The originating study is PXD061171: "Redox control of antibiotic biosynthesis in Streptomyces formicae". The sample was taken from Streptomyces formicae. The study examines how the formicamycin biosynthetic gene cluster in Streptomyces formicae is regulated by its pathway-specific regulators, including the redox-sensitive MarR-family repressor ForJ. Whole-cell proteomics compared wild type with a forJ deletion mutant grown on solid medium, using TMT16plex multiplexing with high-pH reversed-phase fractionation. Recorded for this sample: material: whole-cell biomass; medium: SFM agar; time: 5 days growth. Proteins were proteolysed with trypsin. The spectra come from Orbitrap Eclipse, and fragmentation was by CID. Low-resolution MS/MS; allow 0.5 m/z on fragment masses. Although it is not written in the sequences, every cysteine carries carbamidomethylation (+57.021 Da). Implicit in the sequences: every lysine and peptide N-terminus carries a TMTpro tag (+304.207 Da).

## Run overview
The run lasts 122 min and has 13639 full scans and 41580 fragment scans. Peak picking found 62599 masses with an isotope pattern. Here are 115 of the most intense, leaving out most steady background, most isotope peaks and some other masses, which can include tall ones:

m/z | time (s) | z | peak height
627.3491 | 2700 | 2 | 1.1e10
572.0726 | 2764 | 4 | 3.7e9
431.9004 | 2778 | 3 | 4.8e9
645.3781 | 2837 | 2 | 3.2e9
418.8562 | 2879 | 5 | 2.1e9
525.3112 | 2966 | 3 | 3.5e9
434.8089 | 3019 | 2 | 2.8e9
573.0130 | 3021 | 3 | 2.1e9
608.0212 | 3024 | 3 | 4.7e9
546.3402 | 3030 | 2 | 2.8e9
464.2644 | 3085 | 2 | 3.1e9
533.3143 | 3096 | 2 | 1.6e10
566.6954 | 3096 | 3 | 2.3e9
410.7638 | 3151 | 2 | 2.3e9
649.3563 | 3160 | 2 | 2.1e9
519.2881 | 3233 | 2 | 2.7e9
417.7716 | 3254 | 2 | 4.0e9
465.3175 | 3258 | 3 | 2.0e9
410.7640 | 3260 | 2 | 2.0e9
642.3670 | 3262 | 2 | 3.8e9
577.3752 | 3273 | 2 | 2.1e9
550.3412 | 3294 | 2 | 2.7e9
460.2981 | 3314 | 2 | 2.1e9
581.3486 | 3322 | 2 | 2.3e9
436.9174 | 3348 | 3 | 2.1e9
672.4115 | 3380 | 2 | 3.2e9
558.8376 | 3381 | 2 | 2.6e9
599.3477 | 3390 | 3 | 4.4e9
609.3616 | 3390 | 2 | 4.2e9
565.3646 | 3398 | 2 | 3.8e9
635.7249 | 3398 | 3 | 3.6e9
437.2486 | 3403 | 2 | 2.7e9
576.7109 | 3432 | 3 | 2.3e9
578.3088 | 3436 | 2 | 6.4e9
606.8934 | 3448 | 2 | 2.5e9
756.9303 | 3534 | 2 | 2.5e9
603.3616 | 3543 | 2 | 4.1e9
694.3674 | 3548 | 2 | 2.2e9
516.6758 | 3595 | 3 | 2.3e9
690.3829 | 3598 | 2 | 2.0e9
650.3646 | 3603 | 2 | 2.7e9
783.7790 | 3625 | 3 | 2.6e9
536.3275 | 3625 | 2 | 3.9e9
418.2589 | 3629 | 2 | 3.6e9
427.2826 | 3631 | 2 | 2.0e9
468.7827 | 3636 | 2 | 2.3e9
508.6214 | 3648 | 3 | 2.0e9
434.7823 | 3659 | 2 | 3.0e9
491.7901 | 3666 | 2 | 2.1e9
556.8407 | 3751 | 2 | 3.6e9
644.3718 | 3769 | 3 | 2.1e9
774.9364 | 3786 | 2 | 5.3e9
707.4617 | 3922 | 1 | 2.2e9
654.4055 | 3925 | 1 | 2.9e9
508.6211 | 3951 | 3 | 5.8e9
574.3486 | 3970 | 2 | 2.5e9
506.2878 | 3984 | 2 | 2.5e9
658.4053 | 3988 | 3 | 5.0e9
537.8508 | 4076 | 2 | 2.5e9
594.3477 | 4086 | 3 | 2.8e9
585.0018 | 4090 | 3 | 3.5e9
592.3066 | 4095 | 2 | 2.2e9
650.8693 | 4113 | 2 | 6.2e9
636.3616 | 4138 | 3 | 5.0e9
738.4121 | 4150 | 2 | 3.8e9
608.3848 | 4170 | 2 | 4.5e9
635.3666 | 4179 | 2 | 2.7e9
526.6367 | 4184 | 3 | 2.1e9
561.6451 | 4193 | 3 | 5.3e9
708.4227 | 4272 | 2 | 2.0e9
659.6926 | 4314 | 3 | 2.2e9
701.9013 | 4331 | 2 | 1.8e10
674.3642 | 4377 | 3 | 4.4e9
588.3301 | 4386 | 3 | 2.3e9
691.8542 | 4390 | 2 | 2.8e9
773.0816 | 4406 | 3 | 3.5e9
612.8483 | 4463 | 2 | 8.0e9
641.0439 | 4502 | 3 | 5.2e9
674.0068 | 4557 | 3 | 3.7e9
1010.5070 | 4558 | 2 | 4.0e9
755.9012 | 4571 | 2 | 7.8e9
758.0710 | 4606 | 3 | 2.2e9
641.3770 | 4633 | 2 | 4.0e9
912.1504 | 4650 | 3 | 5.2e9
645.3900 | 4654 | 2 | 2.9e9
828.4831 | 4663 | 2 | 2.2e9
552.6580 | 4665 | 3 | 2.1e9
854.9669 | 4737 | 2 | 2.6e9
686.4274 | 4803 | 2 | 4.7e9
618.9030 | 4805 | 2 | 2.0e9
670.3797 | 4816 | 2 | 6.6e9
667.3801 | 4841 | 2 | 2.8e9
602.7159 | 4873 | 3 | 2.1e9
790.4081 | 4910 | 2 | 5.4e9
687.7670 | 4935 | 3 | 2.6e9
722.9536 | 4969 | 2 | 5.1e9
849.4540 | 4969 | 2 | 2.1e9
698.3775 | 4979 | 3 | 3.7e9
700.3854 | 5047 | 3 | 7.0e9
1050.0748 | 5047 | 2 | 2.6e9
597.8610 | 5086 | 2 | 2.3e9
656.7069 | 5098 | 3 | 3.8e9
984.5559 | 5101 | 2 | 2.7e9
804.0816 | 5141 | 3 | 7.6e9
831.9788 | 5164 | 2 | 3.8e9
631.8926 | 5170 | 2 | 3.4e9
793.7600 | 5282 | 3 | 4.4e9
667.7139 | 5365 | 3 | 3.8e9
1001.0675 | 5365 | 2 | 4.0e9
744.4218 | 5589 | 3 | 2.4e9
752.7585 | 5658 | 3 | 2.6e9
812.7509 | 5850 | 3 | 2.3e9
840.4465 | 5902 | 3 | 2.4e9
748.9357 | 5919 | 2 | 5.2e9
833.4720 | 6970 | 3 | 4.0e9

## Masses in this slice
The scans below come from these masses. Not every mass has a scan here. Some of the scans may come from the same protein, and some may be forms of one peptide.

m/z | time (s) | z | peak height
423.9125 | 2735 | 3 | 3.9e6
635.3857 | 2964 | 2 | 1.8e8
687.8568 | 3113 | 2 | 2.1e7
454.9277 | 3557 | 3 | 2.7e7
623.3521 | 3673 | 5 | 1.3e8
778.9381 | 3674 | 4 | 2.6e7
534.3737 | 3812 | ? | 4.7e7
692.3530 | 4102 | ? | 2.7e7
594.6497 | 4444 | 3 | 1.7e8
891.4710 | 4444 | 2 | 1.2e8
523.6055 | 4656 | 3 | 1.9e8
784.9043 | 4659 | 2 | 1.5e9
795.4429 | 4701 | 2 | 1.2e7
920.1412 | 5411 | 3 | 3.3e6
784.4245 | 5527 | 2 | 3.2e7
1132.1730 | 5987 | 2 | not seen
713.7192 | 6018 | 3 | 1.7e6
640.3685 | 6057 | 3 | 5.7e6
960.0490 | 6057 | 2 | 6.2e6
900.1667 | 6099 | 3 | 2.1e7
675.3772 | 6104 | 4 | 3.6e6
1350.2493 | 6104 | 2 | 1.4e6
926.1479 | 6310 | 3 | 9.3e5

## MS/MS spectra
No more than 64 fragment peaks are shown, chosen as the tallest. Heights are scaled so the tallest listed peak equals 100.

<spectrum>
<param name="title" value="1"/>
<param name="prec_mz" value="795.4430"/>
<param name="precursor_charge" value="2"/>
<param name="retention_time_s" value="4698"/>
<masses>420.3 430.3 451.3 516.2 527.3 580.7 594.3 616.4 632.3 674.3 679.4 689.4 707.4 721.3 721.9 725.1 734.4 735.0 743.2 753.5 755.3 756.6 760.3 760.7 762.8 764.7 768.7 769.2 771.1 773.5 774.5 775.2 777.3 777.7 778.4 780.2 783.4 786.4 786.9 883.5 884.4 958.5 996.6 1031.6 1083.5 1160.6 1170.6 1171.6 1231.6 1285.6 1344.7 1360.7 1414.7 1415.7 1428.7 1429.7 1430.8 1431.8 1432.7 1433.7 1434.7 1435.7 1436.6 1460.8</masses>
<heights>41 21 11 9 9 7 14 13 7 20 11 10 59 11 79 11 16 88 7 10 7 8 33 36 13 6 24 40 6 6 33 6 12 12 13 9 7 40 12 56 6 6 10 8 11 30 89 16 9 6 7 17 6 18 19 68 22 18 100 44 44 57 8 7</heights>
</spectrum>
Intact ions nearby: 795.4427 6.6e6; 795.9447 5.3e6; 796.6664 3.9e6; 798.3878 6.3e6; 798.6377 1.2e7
Annotation: 430.3: y4; 883.5: y8; 996.6: y9; 1083.5: y10; 1170.6: y11; 420.3: b1; 594.3: b3; 707.4: b4; 1031.6: b7; 1160.6: b8; 1231.6: b9; 1344.7: b10; 1415.7: b11; 689.4: b4-H2O; 679.4: a4; 884.4: y8 iso1; 1171.6: y11 iso1
Top candidate: DSSLPNLEALAR
Match confidence: 99%
Could also be: nothing close
From: Uncharacterized protein (KY5_2340, A0A291Q733)

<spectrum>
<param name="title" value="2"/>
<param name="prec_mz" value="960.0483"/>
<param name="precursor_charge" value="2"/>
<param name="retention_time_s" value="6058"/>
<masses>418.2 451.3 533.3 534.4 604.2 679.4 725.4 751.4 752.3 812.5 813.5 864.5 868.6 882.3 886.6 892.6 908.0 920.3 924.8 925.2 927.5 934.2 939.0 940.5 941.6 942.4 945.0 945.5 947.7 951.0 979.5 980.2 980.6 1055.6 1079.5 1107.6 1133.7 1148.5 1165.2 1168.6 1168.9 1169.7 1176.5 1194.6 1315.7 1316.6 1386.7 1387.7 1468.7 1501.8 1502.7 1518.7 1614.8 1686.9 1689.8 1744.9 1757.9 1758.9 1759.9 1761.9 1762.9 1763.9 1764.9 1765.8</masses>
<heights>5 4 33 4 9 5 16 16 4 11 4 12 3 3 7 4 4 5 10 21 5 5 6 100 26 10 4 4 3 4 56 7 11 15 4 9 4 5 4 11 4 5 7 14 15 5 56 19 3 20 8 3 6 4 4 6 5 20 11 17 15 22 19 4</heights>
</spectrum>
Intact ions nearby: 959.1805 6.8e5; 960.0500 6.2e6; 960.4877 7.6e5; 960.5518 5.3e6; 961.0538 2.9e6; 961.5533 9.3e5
Annotation: 725.4: y6; 812.5: y7; 940.5: y9; 1055.6: y10; 1168.6: y11; 1315.7: y12; 1386.7: y13; 1501.8: y14; 418.2: b1; 533.3: b2; 604.2: b3; 751.4: b4; 864.5: b5; 979.5: b6; 1107.6: b8; 1194.6: b9; 1518.7: b12; 1744.9: b14; 1176.5: b9-H2O; 1614.8: b13-NH3; 1079.5: a8; 951.0: precursor-H2O²⁺; 534.4: b2 iso1; 752.3: b4 iso1; 813.5: y7 iso1; 941.6: y9 iso1; 1316.6: y12 iso1; 1387.7: y13 iso1; 1502.7: y14 iso1
Top candidate: LDAFLDGASPVQILR
Match confidence: 99%
Could also be: nothing close
From: D-lactate dehydrogenase (cytochrome) (KY5_0520, A0A291Q206)

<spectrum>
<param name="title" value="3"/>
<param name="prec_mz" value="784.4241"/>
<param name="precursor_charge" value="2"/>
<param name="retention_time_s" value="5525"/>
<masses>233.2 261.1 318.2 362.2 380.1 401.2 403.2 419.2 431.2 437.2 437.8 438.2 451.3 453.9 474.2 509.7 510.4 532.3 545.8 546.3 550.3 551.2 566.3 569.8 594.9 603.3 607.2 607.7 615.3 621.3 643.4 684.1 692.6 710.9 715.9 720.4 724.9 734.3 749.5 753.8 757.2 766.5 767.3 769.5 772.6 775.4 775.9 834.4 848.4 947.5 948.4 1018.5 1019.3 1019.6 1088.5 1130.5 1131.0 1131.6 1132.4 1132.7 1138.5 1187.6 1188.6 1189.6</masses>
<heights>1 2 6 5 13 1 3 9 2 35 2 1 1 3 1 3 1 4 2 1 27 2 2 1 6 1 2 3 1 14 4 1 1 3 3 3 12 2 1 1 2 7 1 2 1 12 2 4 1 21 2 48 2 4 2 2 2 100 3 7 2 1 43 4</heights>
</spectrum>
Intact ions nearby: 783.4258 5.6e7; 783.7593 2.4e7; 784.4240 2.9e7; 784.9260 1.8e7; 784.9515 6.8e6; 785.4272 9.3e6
Annotation: 380.1: y3; 437.2: y4; 550.3: y5; 621.3: y6; 720.4: b4; 834.4: b5; 947.5: b6; 1018.5: b7; 1131.6: b8; 1188.6: b9; 362.2: y3-H2O; 419.2: y4-H2O; 532.3: y5-H2O; 775.4: precursor-H2O²⁺; 551.2: y5 iso1; 948.4: b6 iso1; 1189.6: b9 iso1
Top candidate: AGTWNIALGPYT
Match confidence: 99%
Could also be: nothing close
From: Putative secreted protein (KY5_3505, A0A291QAL8)

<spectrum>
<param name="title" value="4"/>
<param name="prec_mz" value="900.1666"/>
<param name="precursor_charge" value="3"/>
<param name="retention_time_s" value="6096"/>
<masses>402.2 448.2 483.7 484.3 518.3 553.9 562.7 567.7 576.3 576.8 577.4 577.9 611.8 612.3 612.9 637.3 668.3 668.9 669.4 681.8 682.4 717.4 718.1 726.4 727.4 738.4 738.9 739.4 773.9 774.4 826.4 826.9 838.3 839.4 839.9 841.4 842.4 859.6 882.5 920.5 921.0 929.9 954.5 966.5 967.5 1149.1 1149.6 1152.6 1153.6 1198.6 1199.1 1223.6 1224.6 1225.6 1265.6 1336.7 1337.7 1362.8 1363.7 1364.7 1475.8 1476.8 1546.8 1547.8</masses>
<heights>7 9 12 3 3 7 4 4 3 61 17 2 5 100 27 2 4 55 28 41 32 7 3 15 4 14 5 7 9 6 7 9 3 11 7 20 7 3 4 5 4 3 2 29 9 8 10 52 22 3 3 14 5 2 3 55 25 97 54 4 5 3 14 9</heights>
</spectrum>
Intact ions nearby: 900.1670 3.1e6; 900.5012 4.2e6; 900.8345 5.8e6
Annotation: 402.2: y3; 726.4: y6; 841.4: y7; 954.5: y8; 1265.6: y11; 1362.8: y12; 681.8: y12²⁺; 1475.8: y13; 738.4: y13²⁺; 739.4: b4; 838.3: b5; 448.2: b6²⁺; 966.5: b7; 483.7: b7²⁺; 1223.6: b9; 1336.7: b10; 668.9: b10²⁺; 717.4: b11²⁺; 1149.6: b19²⁺; 1198.6: b20²⁺; 484.3: y4-NH3; 920.5: b15-H2O²⁺; 576.8: y10²⁺ or b8²⁺; 612.3: y5-NH3 or b9²⁺; 773.9: y14²⁺ or b12²⁺; 1152.6: y10 or b8; 1546.8: b12 or y14; 727.4: y6 iso1; 842.4: y7 iso1; 967.5: b7 iso1; 1224.6: b9 iso1; 1337.7: b10 iso1; 1363.7: y12 iso1; 1476.8: y13 iso1
Top candidate: YAAEVGAWALPLPTIDPQVVQR
Match confidence: 99%
Could also be: nothing close
From: Putative membrane protein (KY5_7092c, A0A291QJW4)

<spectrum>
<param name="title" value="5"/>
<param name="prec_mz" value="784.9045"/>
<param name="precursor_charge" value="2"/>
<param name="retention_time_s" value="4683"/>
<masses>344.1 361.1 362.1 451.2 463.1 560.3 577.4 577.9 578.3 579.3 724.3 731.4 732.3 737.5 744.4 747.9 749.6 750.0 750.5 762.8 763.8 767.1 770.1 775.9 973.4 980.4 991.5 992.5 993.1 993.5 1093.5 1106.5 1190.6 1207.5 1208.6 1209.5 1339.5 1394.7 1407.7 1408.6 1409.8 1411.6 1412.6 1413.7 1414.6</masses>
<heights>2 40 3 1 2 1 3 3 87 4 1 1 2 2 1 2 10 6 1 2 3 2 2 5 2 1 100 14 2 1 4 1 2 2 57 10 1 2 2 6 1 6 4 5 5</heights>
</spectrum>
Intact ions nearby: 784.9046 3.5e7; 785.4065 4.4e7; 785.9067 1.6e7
Annotation: 361.1: y2; 991.5: y8; 1207.5: y10; 362.1: b1; 578.3: b3; 732.3: b5; 1093.5: b8; 1208.6: b9; 1394.7: b10; 344.1: y2-NH3; 973.4: y8-H2O; 560.3: b3-H2O; 775.9: precursor-H2O²⁺; 579.3: b3 iso1; 992.5: y8 iso1; 1209.5: b9 iso1
Top candidate: GTDPGTFIDWR
Match confidence: 99%
Could also be: nothing close
From: Putative secreted protein (KY5_3505, A0A291QAL8)

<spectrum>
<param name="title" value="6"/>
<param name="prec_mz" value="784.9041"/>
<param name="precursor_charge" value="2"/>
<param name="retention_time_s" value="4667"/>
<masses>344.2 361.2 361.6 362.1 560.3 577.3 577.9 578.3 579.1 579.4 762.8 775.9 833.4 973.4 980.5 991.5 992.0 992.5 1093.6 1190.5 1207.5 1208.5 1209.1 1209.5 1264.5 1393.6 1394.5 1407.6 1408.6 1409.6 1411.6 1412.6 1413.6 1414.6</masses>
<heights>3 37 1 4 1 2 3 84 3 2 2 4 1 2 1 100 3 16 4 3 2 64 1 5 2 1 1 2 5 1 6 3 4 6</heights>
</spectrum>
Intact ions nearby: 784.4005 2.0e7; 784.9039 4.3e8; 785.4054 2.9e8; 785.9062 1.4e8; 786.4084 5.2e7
The same precursor as scan 5 and at about the same time. Recurring here: scan 5's b3, b8, b9, y2 and y8.
Annotation: 361.2: y2; 991.5: y8; 578.3: b3; 833.4: b6; 980.5: b7; 1093.6: b8; 1208.5: b9; 344.2: y2-NH3; 560.3: b3-H2O; 775.9: precursor-H2O²⁺; 579.1: b3 iso1
Top candidate: GTDPGTFIDWR
Match confidence: 99%
Could also be: nothing close
From: Putative secreted protein (KY5_3505, A0A291QAL8)

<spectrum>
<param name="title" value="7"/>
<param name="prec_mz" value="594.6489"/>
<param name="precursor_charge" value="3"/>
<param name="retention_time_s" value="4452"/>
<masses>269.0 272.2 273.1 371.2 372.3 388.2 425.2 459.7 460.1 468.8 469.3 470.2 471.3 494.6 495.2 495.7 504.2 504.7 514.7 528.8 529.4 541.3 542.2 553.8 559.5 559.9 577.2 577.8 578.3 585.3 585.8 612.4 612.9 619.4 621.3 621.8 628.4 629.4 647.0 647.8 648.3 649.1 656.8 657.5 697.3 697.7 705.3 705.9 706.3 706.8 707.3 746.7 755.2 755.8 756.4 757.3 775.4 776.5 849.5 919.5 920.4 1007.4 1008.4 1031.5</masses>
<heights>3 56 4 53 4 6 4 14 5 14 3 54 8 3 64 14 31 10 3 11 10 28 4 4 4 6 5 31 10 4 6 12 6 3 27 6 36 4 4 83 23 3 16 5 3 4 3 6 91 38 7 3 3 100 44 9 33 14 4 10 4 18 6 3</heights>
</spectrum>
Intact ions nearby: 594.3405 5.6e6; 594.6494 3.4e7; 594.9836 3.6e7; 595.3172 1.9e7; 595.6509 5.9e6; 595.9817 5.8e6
Annotation: 272.2: y2; 371.2: y3; 470.2: y4; 541.3: y5; 628.4: y6; 775.4: y7; 388.2: y7²⁺; 619.4: b4; 849.5: b6; 468.8: b7²⁺; 1007.4: b8; 504.2: b8²⁺; 577.8: b9²⁺; 621.3: b10²⁺; 656.8: b11²⁺; 706.3: b12²⁺; 755.8: b13²⁺; 1031.5: y10-NH3; 459.7: b7-H2O²⁺; 495.2: b8-H2O²⁺; 612.4: b10-H2O²⁺; 647.8: b11-H2O²⁺; 372.3: y3 iso1; 471.3: y4 iso1; 542.2: y5 iso1; 629.4: y6 iso1; 776.5: y7 iso1; 1008.4: b8 iso1
Top candidate: GSGIDDSAFSAVVPR
Match confidence: 99%
Could also be: nothing close
From: Ribonuclease J (rnj, A0A291QGQ4)

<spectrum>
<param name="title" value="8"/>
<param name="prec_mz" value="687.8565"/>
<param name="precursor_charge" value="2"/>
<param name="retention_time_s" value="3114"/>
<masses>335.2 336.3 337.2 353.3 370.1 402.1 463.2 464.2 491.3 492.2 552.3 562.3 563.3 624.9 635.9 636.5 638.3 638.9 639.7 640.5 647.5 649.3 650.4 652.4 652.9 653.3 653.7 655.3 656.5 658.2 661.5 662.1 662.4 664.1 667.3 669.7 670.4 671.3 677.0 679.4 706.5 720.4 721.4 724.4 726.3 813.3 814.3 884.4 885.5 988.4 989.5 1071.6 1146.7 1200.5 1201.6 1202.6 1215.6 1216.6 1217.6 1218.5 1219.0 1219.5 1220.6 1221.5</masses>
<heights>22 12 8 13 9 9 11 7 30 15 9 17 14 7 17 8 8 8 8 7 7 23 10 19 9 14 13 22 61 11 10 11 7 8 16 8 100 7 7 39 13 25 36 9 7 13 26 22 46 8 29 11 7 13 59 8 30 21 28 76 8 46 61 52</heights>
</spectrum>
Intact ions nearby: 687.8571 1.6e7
Annotation: 655.3: y6; 726.3: y7; 813.3: y8; 884.4: y9; 491.3: b1; 562.3: b2; 649.3: b3; 720.4: b4; 988.4: b7; 1200.5: b9; 370.1: y3-NH3; 638.3: y6-NH3; 463.2: a1; 650.4: b3 iso1
Top candidate: WASAPGNPDR
Match confidence: 85%
Could also be: nothing close
From: Uncharacterized protein (KY5_7891, A0A291QMH8)

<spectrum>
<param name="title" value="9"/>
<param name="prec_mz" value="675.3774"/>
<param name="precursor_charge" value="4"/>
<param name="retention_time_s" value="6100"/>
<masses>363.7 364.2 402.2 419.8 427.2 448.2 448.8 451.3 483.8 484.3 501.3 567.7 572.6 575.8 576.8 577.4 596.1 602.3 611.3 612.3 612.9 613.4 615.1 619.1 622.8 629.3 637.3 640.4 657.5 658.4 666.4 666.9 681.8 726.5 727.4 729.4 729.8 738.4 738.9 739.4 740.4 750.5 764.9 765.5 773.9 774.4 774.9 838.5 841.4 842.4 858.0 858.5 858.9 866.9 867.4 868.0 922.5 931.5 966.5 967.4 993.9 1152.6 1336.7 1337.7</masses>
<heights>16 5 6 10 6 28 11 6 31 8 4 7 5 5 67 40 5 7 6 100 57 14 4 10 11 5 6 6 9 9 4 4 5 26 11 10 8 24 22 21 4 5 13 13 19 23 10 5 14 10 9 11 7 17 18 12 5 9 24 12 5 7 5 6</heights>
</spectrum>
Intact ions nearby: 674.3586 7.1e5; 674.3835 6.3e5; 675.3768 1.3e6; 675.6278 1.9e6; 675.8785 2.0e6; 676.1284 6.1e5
The same neutral mass as scan 4, at another charge and at about the same time. Recurring here: that scan's b7, b7²⁺, b10, y3, y6, y7, y12²⁺ and y13²⁺.
Annotation: 402.2: y3; 501.3: y4; 629.3: y5; 726.5: y6; 363.7: y6²⁺; 841.4: y7; 681.8: y12²⁺; 738.4: y13²⁺; 866.9: y15²⁺; 931.5: y17²⁺; 838.5: b5; 419.8: b5²⁺; 448.2: b6²⁺; 966.5: b7; 483.8: b7²⁺; 1336.7: b10; 484.3: y4-NH3; 611.3: y5-H2O; 729.4: y13-H2O²⁺; 858.0: y15-H2O²⁺; 576.8: y10²⁺ or b8²⁺; 612.3: y5-NH3 or b9²⁺; 764.9: b12-H2O²⁺ or y14-H2O²⁺; 773.9: y14²⁺ or b12²⁺; 727.4: y6 iso1; 967.4: b7 iso1; 1337.7: b10 iso1
Top candidate: YAAEVGAWALPLPTIDPQVVQR
Match confidence: 99%
Could also be: nothing close
From: Putative membrane protein (KY5_7092c, A0A291QJW4)

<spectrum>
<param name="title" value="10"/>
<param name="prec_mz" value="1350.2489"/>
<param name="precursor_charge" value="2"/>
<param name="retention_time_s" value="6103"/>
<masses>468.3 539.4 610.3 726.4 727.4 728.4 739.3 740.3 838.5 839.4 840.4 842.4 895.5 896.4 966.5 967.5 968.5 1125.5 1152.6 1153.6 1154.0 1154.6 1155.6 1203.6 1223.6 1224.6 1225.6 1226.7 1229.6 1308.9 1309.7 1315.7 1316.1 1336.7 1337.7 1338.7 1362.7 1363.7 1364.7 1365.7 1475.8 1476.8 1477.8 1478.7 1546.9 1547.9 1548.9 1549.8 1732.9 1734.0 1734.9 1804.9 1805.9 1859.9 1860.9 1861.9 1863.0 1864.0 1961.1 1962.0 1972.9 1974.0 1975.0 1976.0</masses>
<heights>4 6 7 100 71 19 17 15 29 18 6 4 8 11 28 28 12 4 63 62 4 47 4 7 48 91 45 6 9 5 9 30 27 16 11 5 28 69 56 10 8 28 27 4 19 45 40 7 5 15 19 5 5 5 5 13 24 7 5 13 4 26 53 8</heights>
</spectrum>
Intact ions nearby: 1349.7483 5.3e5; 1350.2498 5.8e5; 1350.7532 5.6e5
Relative to scan 9, the neutral mass is about 1.00 Da heavier. Recurring here: that scan's b5, b7 and b10.
Annotation: 727.4: y6; 842.4: y7; 1363.7: y12; 1476.8: y13; 1547.9: y14; 1734.0: y15; 1804.9: y16; 1861.9: y17; 1961.1: y18; 468.3: b1; 539.4: b2; 610.3: b3; 739.3: b4; 838.5: b5; 895.5: b6; 966.5: b7; 1152.6: b8; 1223.6: b9; 1336.7: b10; 1546.9: b12; 1972.9: b16; 1308.9: a10; 728.4: y6 iso1; 839.4: b5 iso1; 1337.7: b10 iso1; 1364.7: y12 iso1; 1477.8: y13 iso1; 1548.9: y14 iso1; 1734.9: y15 iso1; 1805.9: y16 iso1
Top candidate: YAAEVGAWALPLPTIDPQ[Deamidated]VVQR
Match confidence: 50%
Could also be: YAAEVGAWALPLPTIDPQVVQ[Deamidated]R (confidence 40%)
From: Putative membrane protein (KY5_7092c, A0A291QJW4)

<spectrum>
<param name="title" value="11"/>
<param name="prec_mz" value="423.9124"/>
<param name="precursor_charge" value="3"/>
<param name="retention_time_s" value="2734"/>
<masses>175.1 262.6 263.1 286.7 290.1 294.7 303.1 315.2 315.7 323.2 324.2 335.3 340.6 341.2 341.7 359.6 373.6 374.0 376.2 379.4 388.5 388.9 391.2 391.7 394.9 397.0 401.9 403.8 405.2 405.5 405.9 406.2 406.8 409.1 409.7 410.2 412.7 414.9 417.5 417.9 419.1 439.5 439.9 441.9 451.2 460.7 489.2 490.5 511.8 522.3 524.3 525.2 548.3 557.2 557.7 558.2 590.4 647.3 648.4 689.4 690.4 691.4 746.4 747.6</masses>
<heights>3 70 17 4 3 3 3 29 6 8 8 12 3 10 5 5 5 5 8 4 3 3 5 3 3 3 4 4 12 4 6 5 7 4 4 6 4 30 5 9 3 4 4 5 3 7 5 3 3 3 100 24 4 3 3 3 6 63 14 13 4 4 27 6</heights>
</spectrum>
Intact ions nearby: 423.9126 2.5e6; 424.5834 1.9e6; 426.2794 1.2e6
Annotation: 175.1: y1; 290.1: y2; 524.3: y4; 262.6: y4²⁺; 341.2: y6²⁺; 376.2: b1; 489.2: b2; 590.4: b3; 647.3: b4; 746.4: b5; 409.1: y3-H2O; 410.2: y3-NH3; 315.2: b4-H2O²⁺; 417.9: precursor-H2O³⁺; 525.2: y4 iso1; 648.4: b4 iso1
Top candidate: ALTGVPHDR
Match confidence: 99%
Could also be: nothing close
From: Ribonuclease J (rnj, A0A291QGQ4)

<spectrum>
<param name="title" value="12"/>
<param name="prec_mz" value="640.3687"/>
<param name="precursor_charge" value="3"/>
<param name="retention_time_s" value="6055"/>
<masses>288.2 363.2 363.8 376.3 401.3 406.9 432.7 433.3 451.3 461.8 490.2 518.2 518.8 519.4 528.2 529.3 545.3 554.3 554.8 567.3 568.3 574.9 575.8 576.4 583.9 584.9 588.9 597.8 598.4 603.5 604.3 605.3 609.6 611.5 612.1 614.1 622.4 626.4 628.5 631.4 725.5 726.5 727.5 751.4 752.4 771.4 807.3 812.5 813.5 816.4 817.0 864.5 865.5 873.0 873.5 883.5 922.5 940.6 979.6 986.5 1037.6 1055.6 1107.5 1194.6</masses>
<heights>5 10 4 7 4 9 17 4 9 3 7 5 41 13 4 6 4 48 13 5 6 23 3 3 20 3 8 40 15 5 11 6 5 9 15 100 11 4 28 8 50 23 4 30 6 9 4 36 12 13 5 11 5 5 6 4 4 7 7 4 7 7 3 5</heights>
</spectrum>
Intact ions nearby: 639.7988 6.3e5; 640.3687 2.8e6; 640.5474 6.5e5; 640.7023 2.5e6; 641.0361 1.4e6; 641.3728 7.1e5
Same neutral mass as scan 2, in a different charge state and at about the same time. The peaks in common include that scan's b5, b6, b8, b9, y6, y7, y9 and y10.
Annotation: 288.2: y2; 401.3: y3; 529.3: y4; 628.5: y5; 725.5: y6; 363.2: y6²⁺; 812.5: y7; 406.9: y7²⁺; 883.5: y8; 940.6: y9; 1055.6: y10; 528.2: y10²⁺; 604.3: b3; 864.5: b5; 432.7: b5²⁺; 979.6: b6; 518.8: b7²⁺; 1107.5: b8; 554.3: b8²⁺; 1194.6: b9; 597.8: b9²⁺; 816.4: b13²⁺; 873.0: b14²⁺; 922.5: y9-H2O; 1037.6: y10-H2O; 545.3: b8-H2O²⁺; 588.9: b9-H2O²⁺; 751.4: b4 or y14²⁺; 605.3: b3 iso1; 726.5: y6 iso1; 813.5: y7 iso1
Top candidate: LDAFLDGASPVQILR
Match confidence: 99%
Could also be: nothing close
From: D-lactate dehydrogenase (cytochrome) (KY5_0520, A0A291Q206)

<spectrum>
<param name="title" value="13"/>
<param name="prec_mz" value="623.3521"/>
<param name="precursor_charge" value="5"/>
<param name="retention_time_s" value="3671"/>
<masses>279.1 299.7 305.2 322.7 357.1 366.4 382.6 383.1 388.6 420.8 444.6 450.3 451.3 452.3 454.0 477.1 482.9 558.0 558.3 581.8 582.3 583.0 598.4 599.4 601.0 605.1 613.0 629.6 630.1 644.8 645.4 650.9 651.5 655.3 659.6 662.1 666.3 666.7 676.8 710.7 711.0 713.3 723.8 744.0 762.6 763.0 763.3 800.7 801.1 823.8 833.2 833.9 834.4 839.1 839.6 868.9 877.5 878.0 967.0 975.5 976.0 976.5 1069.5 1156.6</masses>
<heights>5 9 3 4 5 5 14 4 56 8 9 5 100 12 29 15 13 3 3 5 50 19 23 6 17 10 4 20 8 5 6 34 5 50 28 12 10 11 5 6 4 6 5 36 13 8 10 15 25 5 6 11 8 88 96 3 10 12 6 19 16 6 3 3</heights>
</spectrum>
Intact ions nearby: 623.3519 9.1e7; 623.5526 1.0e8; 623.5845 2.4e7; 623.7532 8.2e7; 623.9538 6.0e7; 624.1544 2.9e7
Annotation: 451.3: y1; 598.4: y2; 299.7: y2²⁺; 833.9: y12²⁺; 878.0: y13²⁺; 279.1: b2²⁺; 322.7: b3²⁺; 366.4: b4²⁺; 582.3: b5²⁺; 605.1: b11³⁺; 744.0: b15³⁺; 801.1: b17³⁺; 839.6: b18³⁺; 650.9: y15³⁺ or y9²⁺; 452.3: y1 iso1; 599.4: y2 iso1
Top candidate: HDSSKPVSPLRPGYVGNDFK
Match confidence: 99%
Could also be: nothing close
From: Isochorismatase (KY5_4524c, A0A291QD41)

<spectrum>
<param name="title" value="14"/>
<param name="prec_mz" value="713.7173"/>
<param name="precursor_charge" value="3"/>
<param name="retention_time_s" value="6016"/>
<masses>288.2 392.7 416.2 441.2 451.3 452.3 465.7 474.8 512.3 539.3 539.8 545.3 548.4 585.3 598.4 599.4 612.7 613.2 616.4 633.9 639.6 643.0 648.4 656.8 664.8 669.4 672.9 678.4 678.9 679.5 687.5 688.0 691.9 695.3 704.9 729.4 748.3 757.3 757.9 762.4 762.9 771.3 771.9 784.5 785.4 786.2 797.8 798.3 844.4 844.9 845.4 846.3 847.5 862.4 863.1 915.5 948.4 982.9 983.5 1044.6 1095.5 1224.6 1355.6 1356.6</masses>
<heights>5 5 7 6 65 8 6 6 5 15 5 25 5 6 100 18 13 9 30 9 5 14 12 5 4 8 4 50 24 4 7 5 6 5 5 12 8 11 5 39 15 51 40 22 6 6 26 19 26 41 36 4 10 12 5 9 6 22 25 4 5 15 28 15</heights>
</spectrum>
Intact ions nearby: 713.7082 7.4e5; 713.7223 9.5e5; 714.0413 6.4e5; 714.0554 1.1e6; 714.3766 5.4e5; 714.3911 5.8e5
Annotation: 451.3: y1; 598.4: y2; 784.5: y3; 392.7: y3²⁺; 648.4: y8²⁺; 844.4: b5; 585.3: b8²⁺; 643.0: b9²⁺; 1355.6: b10; 678.4: b10²⁺; 771.3: b11²⁺; 844.9: b12²⁺; 633.9: b9-H2O²⁺; 669.4: b10-H2O²⁺; 762.4: b11-H2O²⁺; 452.3: y1 iso1; 599.4: y2 iso1; 785.4: y3 iso1; 1356.6: b10 iso1
Top candidate: AFYGTPDLDAWFK
Match confidence: 90%
Could also be: nothing close
From: Isochorismatase (KY5_4524c, A0A291QD41)

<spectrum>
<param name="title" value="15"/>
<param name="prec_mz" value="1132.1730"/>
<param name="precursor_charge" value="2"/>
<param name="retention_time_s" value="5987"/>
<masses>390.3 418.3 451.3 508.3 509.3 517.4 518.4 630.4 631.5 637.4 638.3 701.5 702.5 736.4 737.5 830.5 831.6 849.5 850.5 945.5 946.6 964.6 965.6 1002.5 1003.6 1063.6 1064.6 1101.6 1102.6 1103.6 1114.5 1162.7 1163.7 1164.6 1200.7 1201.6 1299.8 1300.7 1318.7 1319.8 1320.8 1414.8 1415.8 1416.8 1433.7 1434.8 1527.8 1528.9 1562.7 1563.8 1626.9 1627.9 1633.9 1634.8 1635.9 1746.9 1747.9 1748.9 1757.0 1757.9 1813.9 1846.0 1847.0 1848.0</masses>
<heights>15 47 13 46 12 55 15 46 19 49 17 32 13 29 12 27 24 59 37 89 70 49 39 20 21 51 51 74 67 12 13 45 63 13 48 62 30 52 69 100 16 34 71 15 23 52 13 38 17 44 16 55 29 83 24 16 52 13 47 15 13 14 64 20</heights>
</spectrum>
Annotation: 451.3: y1; 508.3: y2; 637.4: y3; 736.4: y4; 849.5: y5; 964.6: y6; 1063.6: y7; 1162.7: y8; 1318.7: y10; 1433.7: y11; 1562.7: y12; 1633.9: y13; 1746.9: y14; 1846.0: y15; 418.3: b1; 517.4: b2; 630.4: b3; 701.5: b4; 830.5: b5; 945.5: b6; 1002.5: b7; 1101.6: b8; 1200.7: b9; 1299.8: b10; 1414.8: b11; 1527.8: b12; 1626.9: b13; 390.3: a1; 509.3: y2 iso1; 518.4: b2 iso1; 631.5: b3 iso1; 638.3: y3 iso1; 702.5: b4 iso1; 737.5: y4 iso1; 850.5: y5 iso1; 965.6: y6 iso1
Top candidate: IVIAEDGVVVDLVEGK
Match confidence: 99%
Could also be: nothing close
From: Ribonuclease J (rnj, A0A291QGQ4)

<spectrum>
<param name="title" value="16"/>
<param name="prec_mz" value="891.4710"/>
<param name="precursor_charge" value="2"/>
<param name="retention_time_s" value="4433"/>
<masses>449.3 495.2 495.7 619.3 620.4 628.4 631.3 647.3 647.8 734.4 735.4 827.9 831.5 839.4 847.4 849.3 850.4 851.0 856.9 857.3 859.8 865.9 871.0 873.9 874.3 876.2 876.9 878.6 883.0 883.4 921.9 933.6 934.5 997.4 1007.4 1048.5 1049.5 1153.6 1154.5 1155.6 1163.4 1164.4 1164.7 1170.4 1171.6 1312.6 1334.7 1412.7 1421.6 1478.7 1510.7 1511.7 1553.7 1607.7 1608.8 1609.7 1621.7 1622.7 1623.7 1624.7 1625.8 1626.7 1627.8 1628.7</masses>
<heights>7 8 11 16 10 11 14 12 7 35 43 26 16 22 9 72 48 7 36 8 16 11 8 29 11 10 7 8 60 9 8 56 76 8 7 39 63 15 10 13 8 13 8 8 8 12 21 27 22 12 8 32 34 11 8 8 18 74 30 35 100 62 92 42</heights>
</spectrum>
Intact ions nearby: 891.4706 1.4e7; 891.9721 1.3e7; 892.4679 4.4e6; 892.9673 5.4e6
Same neutral mass as scan 7, in a different charge state and at about the same time. Recurring here: that scan's b4, b6, b8 and y6.
Annotation: 628.4: y6; 933.6: y9; 1048.5: y10; 1163.4: y11; 449.3: b2; 619.3: b4; 734.4: b5; 849.3: b6; 1007.4: b8; 1312.6: b11; 1510.7: b13; 1607.7: b14; 831.5: b6-H2O; 850.4: b6 iso1; 1608.8: b14 iso1
Top candidate: GSGIDDSAFSAVVPR
Match confidence: 99%
Could also be: nothing close
From: Ribonuclease J (rnj, A0A291QGQ4)

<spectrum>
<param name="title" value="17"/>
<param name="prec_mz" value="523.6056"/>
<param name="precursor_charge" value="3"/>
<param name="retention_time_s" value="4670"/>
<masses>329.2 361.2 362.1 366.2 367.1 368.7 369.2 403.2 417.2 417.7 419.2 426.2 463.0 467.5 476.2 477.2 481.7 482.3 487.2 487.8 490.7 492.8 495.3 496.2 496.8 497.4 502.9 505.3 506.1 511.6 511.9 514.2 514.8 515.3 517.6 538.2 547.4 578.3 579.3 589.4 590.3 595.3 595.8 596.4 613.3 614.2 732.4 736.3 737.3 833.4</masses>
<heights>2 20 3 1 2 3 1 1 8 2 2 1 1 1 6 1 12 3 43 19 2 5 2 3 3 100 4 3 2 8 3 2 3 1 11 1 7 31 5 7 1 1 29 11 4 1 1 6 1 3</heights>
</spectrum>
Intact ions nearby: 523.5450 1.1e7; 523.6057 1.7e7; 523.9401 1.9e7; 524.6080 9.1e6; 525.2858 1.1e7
The same neutral mass as scan 6, at another charge and at about the same time. Recurring here: scan 6's b3, b6 and y2.
Annotation: 361.2: y2; 476.2: y3; 589.4: y4; 736.3: y5; 368.7: y5²⁺; 496.2: y8²⁺; 578.3: b3; 833.4: b6; 417.2: b6²⁺; 547.4: b8²⁺; 487.2: y8-H2O²⁺; 481.7: b7-H2O²⁺; 517.6: precursor-H2O³⁺; 477.2: y3 iso1; 579.3: b3 iso1; 590.3: y4 iso1; 737.3: y5 iso1
Top candidate: GTDPGTFIDWR
Match confidence: 99%
Could also be: nothing close
From: Putative secreted protein (KY5_3505, A0A291QAL8)

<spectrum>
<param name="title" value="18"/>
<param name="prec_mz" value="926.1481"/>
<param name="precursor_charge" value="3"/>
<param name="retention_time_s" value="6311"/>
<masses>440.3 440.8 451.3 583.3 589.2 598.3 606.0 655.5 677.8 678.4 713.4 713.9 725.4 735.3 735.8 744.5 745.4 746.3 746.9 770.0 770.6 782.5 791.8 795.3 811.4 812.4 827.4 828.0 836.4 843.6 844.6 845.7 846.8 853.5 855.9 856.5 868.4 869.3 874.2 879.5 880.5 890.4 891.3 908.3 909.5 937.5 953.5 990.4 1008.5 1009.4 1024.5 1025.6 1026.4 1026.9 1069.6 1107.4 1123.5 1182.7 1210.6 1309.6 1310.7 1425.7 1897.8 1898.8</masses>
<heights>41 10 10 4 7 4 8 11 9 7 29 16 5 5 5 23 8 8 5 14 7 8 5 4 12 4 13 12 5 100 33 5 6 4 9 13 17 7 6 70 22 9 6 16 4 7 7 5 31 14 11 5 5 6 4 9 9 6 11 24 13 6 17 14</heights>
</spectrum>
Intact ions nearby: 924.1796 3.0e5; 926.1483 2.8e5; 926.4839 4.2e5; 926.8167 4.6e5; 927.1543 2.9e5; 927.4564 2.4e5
Annotation: 451.3: y1; 598.3: y2; 782.5: y4; 879.5: y5; 440.3: y5²⁺; 1008.5: y6; 1123.5: y7; 953.5: b5; 1024.5: b6; 1210.6: b7; 1309.6: b8; 655.5: b8²⁺; 735.3: b9²⁺; 791.8: b10²⁺; 827.4: b11²⁺; 1897.8: b13; 990.4: y6-H2O; 725.4: y10-H2O²⁺; 868.4: y12-NH3²⁺ or y12-H2O²⁺; 880.5: y5 iso1; 1009.4: y6 iso1; 1025.6: b6 iso1; 1310.7: b8 iso1; 1898.8: b13 iso1
Top candidate: EWLGYAWVCLADEPPSFK
Match confidence: 99%
Could also be: nothing close
From: Phenylpropionate dioxygenase-related ring-hydroxylating dioxygenase, large terminal subunit (KY5_1142, A0A291Q322)

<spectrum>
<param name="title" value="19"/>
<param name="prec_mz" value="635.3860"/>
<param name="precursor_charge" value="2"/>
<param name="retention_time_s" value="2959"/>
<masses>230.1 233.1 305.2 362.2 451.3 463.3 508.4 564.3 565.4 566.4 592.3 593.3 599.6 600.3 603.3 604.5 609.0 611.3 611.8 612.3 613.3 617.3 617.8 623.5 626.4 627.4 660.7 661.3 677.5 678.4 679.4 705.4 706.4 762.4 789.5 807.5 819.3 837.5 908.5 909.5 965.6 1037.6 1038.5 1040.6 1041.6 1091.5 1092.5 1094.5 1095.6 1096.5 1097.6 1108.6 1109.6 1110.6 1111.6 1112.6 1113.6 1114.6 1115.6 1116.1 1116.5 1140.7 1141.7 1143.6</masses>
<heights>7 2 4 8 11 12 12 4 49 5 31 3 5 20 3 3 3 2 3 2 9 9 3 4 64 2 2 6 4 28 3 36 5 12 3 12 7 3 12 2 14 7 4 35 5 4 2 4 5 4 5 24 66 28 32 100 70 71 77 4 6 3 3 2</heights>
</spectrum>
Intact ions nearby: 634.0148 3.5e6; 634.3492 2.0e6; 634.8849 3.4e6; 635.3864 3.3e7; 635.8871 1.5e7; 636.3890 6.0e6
Annotation: 451.3: y1; 508.4: y2; 565.4: y3; 678.4: y4; 807.5: y5; 908.5: y6; 362.2: b1; 463.3: b2; 592.3: b3; 705.4: b4; 762.4: b5; 819.3: b6; 789.5: y5-H2O; 564.3: a3; 626.4: precursor-H2O²⁺; 566.4: y3 iso1; 593.3: b3 iso1; 679.4: y4 iso1; 706.4: b4 iso1; 909.5: y6 iso1
Top candidate: GTELGGK
Match confidence: 99%
Could also be: nothing close
From: Putative secreted protein (KY5_3505, A0A291QAL8)

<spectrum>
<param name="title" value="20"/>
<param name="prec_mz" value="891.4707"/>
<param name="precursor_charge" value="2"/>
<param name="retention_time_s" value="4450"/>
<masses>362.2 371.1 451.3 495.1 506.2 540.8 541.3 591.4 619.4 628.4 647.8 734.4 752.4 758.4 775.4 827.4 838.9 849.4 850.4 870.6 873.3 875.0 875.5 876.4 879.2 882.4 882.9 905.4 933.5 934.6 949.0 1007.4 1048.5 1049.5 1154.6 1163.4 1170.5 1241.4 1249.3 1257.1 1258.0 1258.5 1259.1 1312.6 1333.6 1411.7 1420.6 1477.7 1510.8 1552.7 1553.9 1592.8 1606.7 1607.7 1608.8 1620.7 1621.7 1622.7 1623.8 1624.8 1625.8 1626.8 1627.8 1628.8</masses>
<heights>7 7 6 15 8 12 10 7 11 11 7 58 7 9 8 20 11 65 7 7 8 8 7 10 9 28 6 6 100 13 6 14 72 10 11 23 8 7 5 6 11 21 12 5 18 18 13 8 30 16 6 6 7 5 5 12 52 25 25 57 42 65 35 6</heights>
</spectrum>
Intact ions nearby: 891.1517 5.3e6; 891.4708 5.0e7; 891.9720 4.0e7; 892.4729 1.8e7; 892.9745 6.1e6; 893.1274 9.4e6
The same precursor as scan 16 and at about the same time. Shared peaks include scan 16's b6, b8, b11, b13, y6, y9, y10 and y11.
Annotation: 371.1: y3; 541.3: y5; 628.4: y6; 775.4: y7; 933.5: y9; 1048.5: y10; 1163.4: y11; 1333.6: y13; 1420.6: y14; 362.2: b1; 506.2: b3; 619.4: b4; 734.4: b5; 849.4: b6; 1007.4: b8; 1154.6: b9; 1241.4: b10; 1312.6: b11; 1411.7: b12; 1510.8: b13; 758.4: y7-NH3; 1258.5: y12-H2O; 591.4: a4; 882.4: precursor-H2O²⁺; 850.4: b6 iso1; 934.6: y9 iso1; 1049.5: y10 iso1
Top candidate: GSGIDDSAFSAVVPR
Match confidence: 99%
Could also be: nothing close
From: Ribonuclease J (rnj, A0A291QGQ4)

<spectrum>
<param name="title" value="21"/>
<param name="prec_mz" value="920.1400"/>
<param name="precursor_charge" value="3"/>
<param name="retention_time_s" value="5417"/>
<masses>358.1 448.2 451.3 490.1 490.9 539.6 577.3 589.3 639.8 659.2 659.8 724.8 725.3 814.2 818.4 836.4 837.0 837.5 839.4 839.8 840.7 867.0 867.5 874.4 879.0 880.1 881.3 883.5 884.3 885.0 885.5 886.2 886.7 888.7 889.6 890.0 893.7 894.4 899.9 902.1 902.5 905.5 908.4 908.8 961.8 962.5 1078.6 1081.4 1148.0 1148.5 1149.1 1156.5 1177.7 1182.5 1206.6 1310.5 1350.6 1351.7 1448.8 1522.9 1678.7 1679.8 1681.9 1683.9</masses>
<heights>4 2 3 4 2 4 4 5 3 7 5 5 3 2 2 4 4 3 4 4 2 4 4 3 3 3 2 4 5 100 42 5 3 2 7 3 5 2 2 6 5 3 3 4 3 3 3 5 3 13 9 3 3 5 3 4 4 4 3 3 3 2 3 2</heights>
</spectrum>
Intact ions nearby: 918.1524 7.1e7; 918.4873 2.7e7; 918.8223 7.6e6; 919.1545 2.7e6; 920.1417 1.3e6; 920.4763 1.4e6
Annotation: 448.2: y4; 577.3: y5; 836.4: y7; 1081.4: y9; 1182.5: y10; 1310.5: y11; 1177.7: b9; 1448.8: b12; 839.4: b14²⁺; 1206.6: b20²⁺; 818.4: y7-H2O; 1148.5: y21-NH3²⁺
Top candidate: AAGVTQFVVTGIQTNMCVETTAR
Match confidence: 90%
Could also be: nothing close
From: Isochorismatase (KY5_4524c, A0A291QD41)

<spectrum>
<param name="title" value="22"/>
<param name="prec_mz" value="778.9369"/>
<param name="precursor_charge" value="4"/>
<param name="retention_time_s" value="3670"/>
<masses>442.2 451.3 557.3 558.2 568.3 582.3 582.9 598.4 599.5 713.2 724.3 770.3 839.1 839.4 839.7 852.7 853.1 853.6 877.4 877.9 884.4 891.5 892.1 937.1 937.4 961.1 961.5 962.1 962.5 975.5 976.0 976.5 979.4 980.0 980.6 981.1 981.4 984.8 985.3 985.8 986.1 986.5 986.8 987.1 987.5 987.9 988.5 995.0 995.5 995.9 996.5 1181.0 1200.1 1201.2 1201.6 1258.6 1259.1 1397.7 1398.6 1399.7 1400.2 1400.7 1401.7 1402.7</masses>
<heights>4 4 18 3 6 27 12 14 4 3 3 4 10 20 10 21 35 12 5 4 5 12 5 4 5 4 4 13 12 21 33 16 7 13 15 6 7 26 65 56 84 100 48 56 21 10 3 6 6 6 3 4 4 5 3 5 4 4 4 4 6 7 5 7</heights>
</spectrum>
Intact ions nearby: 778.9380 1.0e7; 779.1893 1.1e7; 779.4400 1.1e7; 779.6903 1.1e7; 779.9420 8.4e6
The same neutral mass as scan 13, at another charge and at about the same time. Shared peaks include that scan's b5²⁺, b18³⁺, y1 and y2.
Annotation: 451.3: y1; 598.4: y2; 884.4: y5; 877.4: y13²⁺; 976.0: y15²⁺; 853.1: y18³⁺; 891.5: y19³⁺; 442.2: b1; 557.3: b2; 582.3: b5²⁺; 839.4: b18³⁺; 558.2: b2 iso1; 599.5: y2 iso1
Top candidate: HDSSKPVSPLRPGYVGNDFK
Match confidence: 90%
Could also be: nothing close
From: Isochorismatase (KY5_4524c, A0A291QD41)

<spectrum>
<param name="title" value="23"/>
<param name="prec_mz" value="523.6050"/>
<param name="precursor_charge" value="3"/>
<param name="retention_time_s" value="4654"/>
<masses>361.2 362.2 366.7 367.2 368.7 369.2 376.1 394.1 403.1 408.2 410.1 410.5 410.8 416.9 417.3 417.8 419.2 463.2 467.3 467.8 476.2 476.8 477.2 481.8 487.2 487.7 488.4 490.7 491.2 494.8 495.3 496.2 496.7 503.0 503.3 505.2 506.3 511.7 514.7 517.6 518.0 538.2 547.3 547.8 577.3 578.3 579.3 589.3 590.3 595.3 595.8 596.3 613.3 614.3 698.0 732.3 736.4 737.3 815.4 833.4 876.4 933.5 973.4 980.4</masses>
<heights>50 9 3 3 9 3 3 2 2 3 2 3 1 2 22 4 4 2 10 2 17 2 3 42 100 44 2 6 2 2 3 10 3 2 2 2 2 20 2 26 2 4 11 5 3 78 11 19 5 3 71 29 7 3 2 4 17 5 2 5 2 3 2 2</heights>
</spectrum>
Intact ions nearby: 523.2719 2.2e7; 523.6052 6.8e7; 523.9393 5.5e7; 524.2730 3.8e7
Same neutral mass as scan 6, at another charge and at about the same time. Shared peaks include that scan's b3, b6 and y2.
Annotation: 361.2: y2; 476.2: y3; 589.3: y4; 736.4: y5; 368.7: y5²⁺; 419.2: y6²⁺; 496.2: y8²⁺; 463.2: b2; 578.3: b3; 732.3: b5; 366.7: b5²⁺; 833.4: b6; 417.3: b6²⁺; 547.3: b8²⁺; 698.0: b10²⁺; 876.4: y7-H2O; 487.2: y8-H2O²⁺; 815.4: b6-H2O; 481.8: b7-H2O²⁺; 517.6: precursor-H2O³⁺; 579.3: b3 iso1; 590.3: y4 iso1; 737.3: y5 iso1
Top candidate: GTDPGTFIDWR
Match confidence: 99%
Could also be: nothing close
From: Putative secreted protein (KY5_3505, A0A291QAL8)

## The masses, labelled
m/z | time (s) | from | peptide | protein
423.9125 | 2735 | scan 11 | ALTGVPHDR | rnj
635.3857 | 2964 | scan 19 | GTELGGK | Putative secreted protein (A0A291QAL8)
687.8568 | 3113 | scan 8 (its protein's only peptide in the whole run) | WASAPGNPDR | Uncharacterized protein (A0A291QMH8) (rests on one peptide)
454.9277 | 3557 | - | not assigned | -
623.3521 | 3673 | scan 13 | HDSSKPVSPLRPGYVGNDFK | Isochorismatase (A0A291QD41)
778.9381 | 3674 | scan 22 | HDSSKPVSPLRPGYVGNDFK | Isochorismatase (A0A291QD41)
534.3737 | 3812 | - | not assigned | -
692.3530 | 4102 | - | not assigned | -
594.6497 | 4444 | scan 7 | GSGIDDSAFSAVVPR | rnj
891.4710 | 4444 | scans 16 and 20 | GSGIDDSAFSAVVPR | rnj
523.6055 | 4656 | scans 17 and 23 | GTDPGTFIDWR | Putative secreted protein (A0A291QAL8)
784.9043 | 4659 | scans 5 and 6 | GTDPGTFIDWR | Putative secreted protein (A0A291QAL8)
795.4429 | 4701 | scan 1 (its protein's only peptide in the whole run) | DSSLPNLEALAR | Uncharacterized protein (A0A291Q733) (rests on one peptide)
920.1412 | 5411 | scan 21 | AAGVTQFVVTGIQTNMCVETTAR | Isochorismatase (A0A291QD41)
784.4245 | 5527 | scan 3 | AGTWNIALGPYT | Putative secreted protein (A0A291QAL8)
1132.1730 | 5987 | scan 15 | IVIAEDGVVVDLVEGK | rnj
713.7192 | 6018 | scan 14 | AFYGTPDLDAWFK | Isochorismatase (A0A291QD41)
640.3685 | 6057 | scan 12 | LDAFLDGASPVQILR | D-lactate dehydrogenase (cytochrome) (A0A291Q206)
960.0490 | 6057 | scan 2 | LDAFLDGASPVQILR | D-lactate dehydrogenase (cytochrome) (A0A291Q206)
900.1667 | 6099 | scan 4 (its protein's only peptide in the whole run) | YAAEVGAWALPLPTIDPQVVQR | Putative membrane protein (A0A291QJW4) (rests on one peptide)
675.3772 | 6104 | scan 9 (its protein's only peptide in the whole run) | YAAEVGAWALPLPTIDPQVVQR | Putative membrane protein (A0A291QJW4) (rests on one peptide)
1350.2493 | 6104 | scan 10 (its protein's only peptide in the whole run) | YAAEVGAWALPLPTIDPQ[Deamidated]VVQR (uncertain) | Putative membrane protein (A0A291QJW4) (rests on one peptide)
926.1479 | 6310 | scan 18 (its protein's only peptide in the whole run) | EWLGYAWVCLADEPPSFK | Phenylpropionate dioxygenase-related ring-hydroxylating dioxygenase, large terminal subunit (A0A291Q322) (rests on one peptide)

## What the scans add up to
- Scans 3, 5, 6, 17, 19 and 23: 3 peptides of Putative secreted protein (KY5_3505, A0A291QAL8). These scans cover residues 125-131, 162-173 and 286-296 of its 530 residues.
- Scans 7, 11, 15, 16 and 20: 3 peptides of Ribonuclease J (rnj, A0A291QGQ4). These scans cover residues 413-437 and 499-513 of its 561 residues.
- Scans 13, 14, 21 and 22: 3 peptides of Isochorismatase (KY5_4524c, A0A291QD41). These scans cover residues 55-74 and 98-133 of its 194 residues.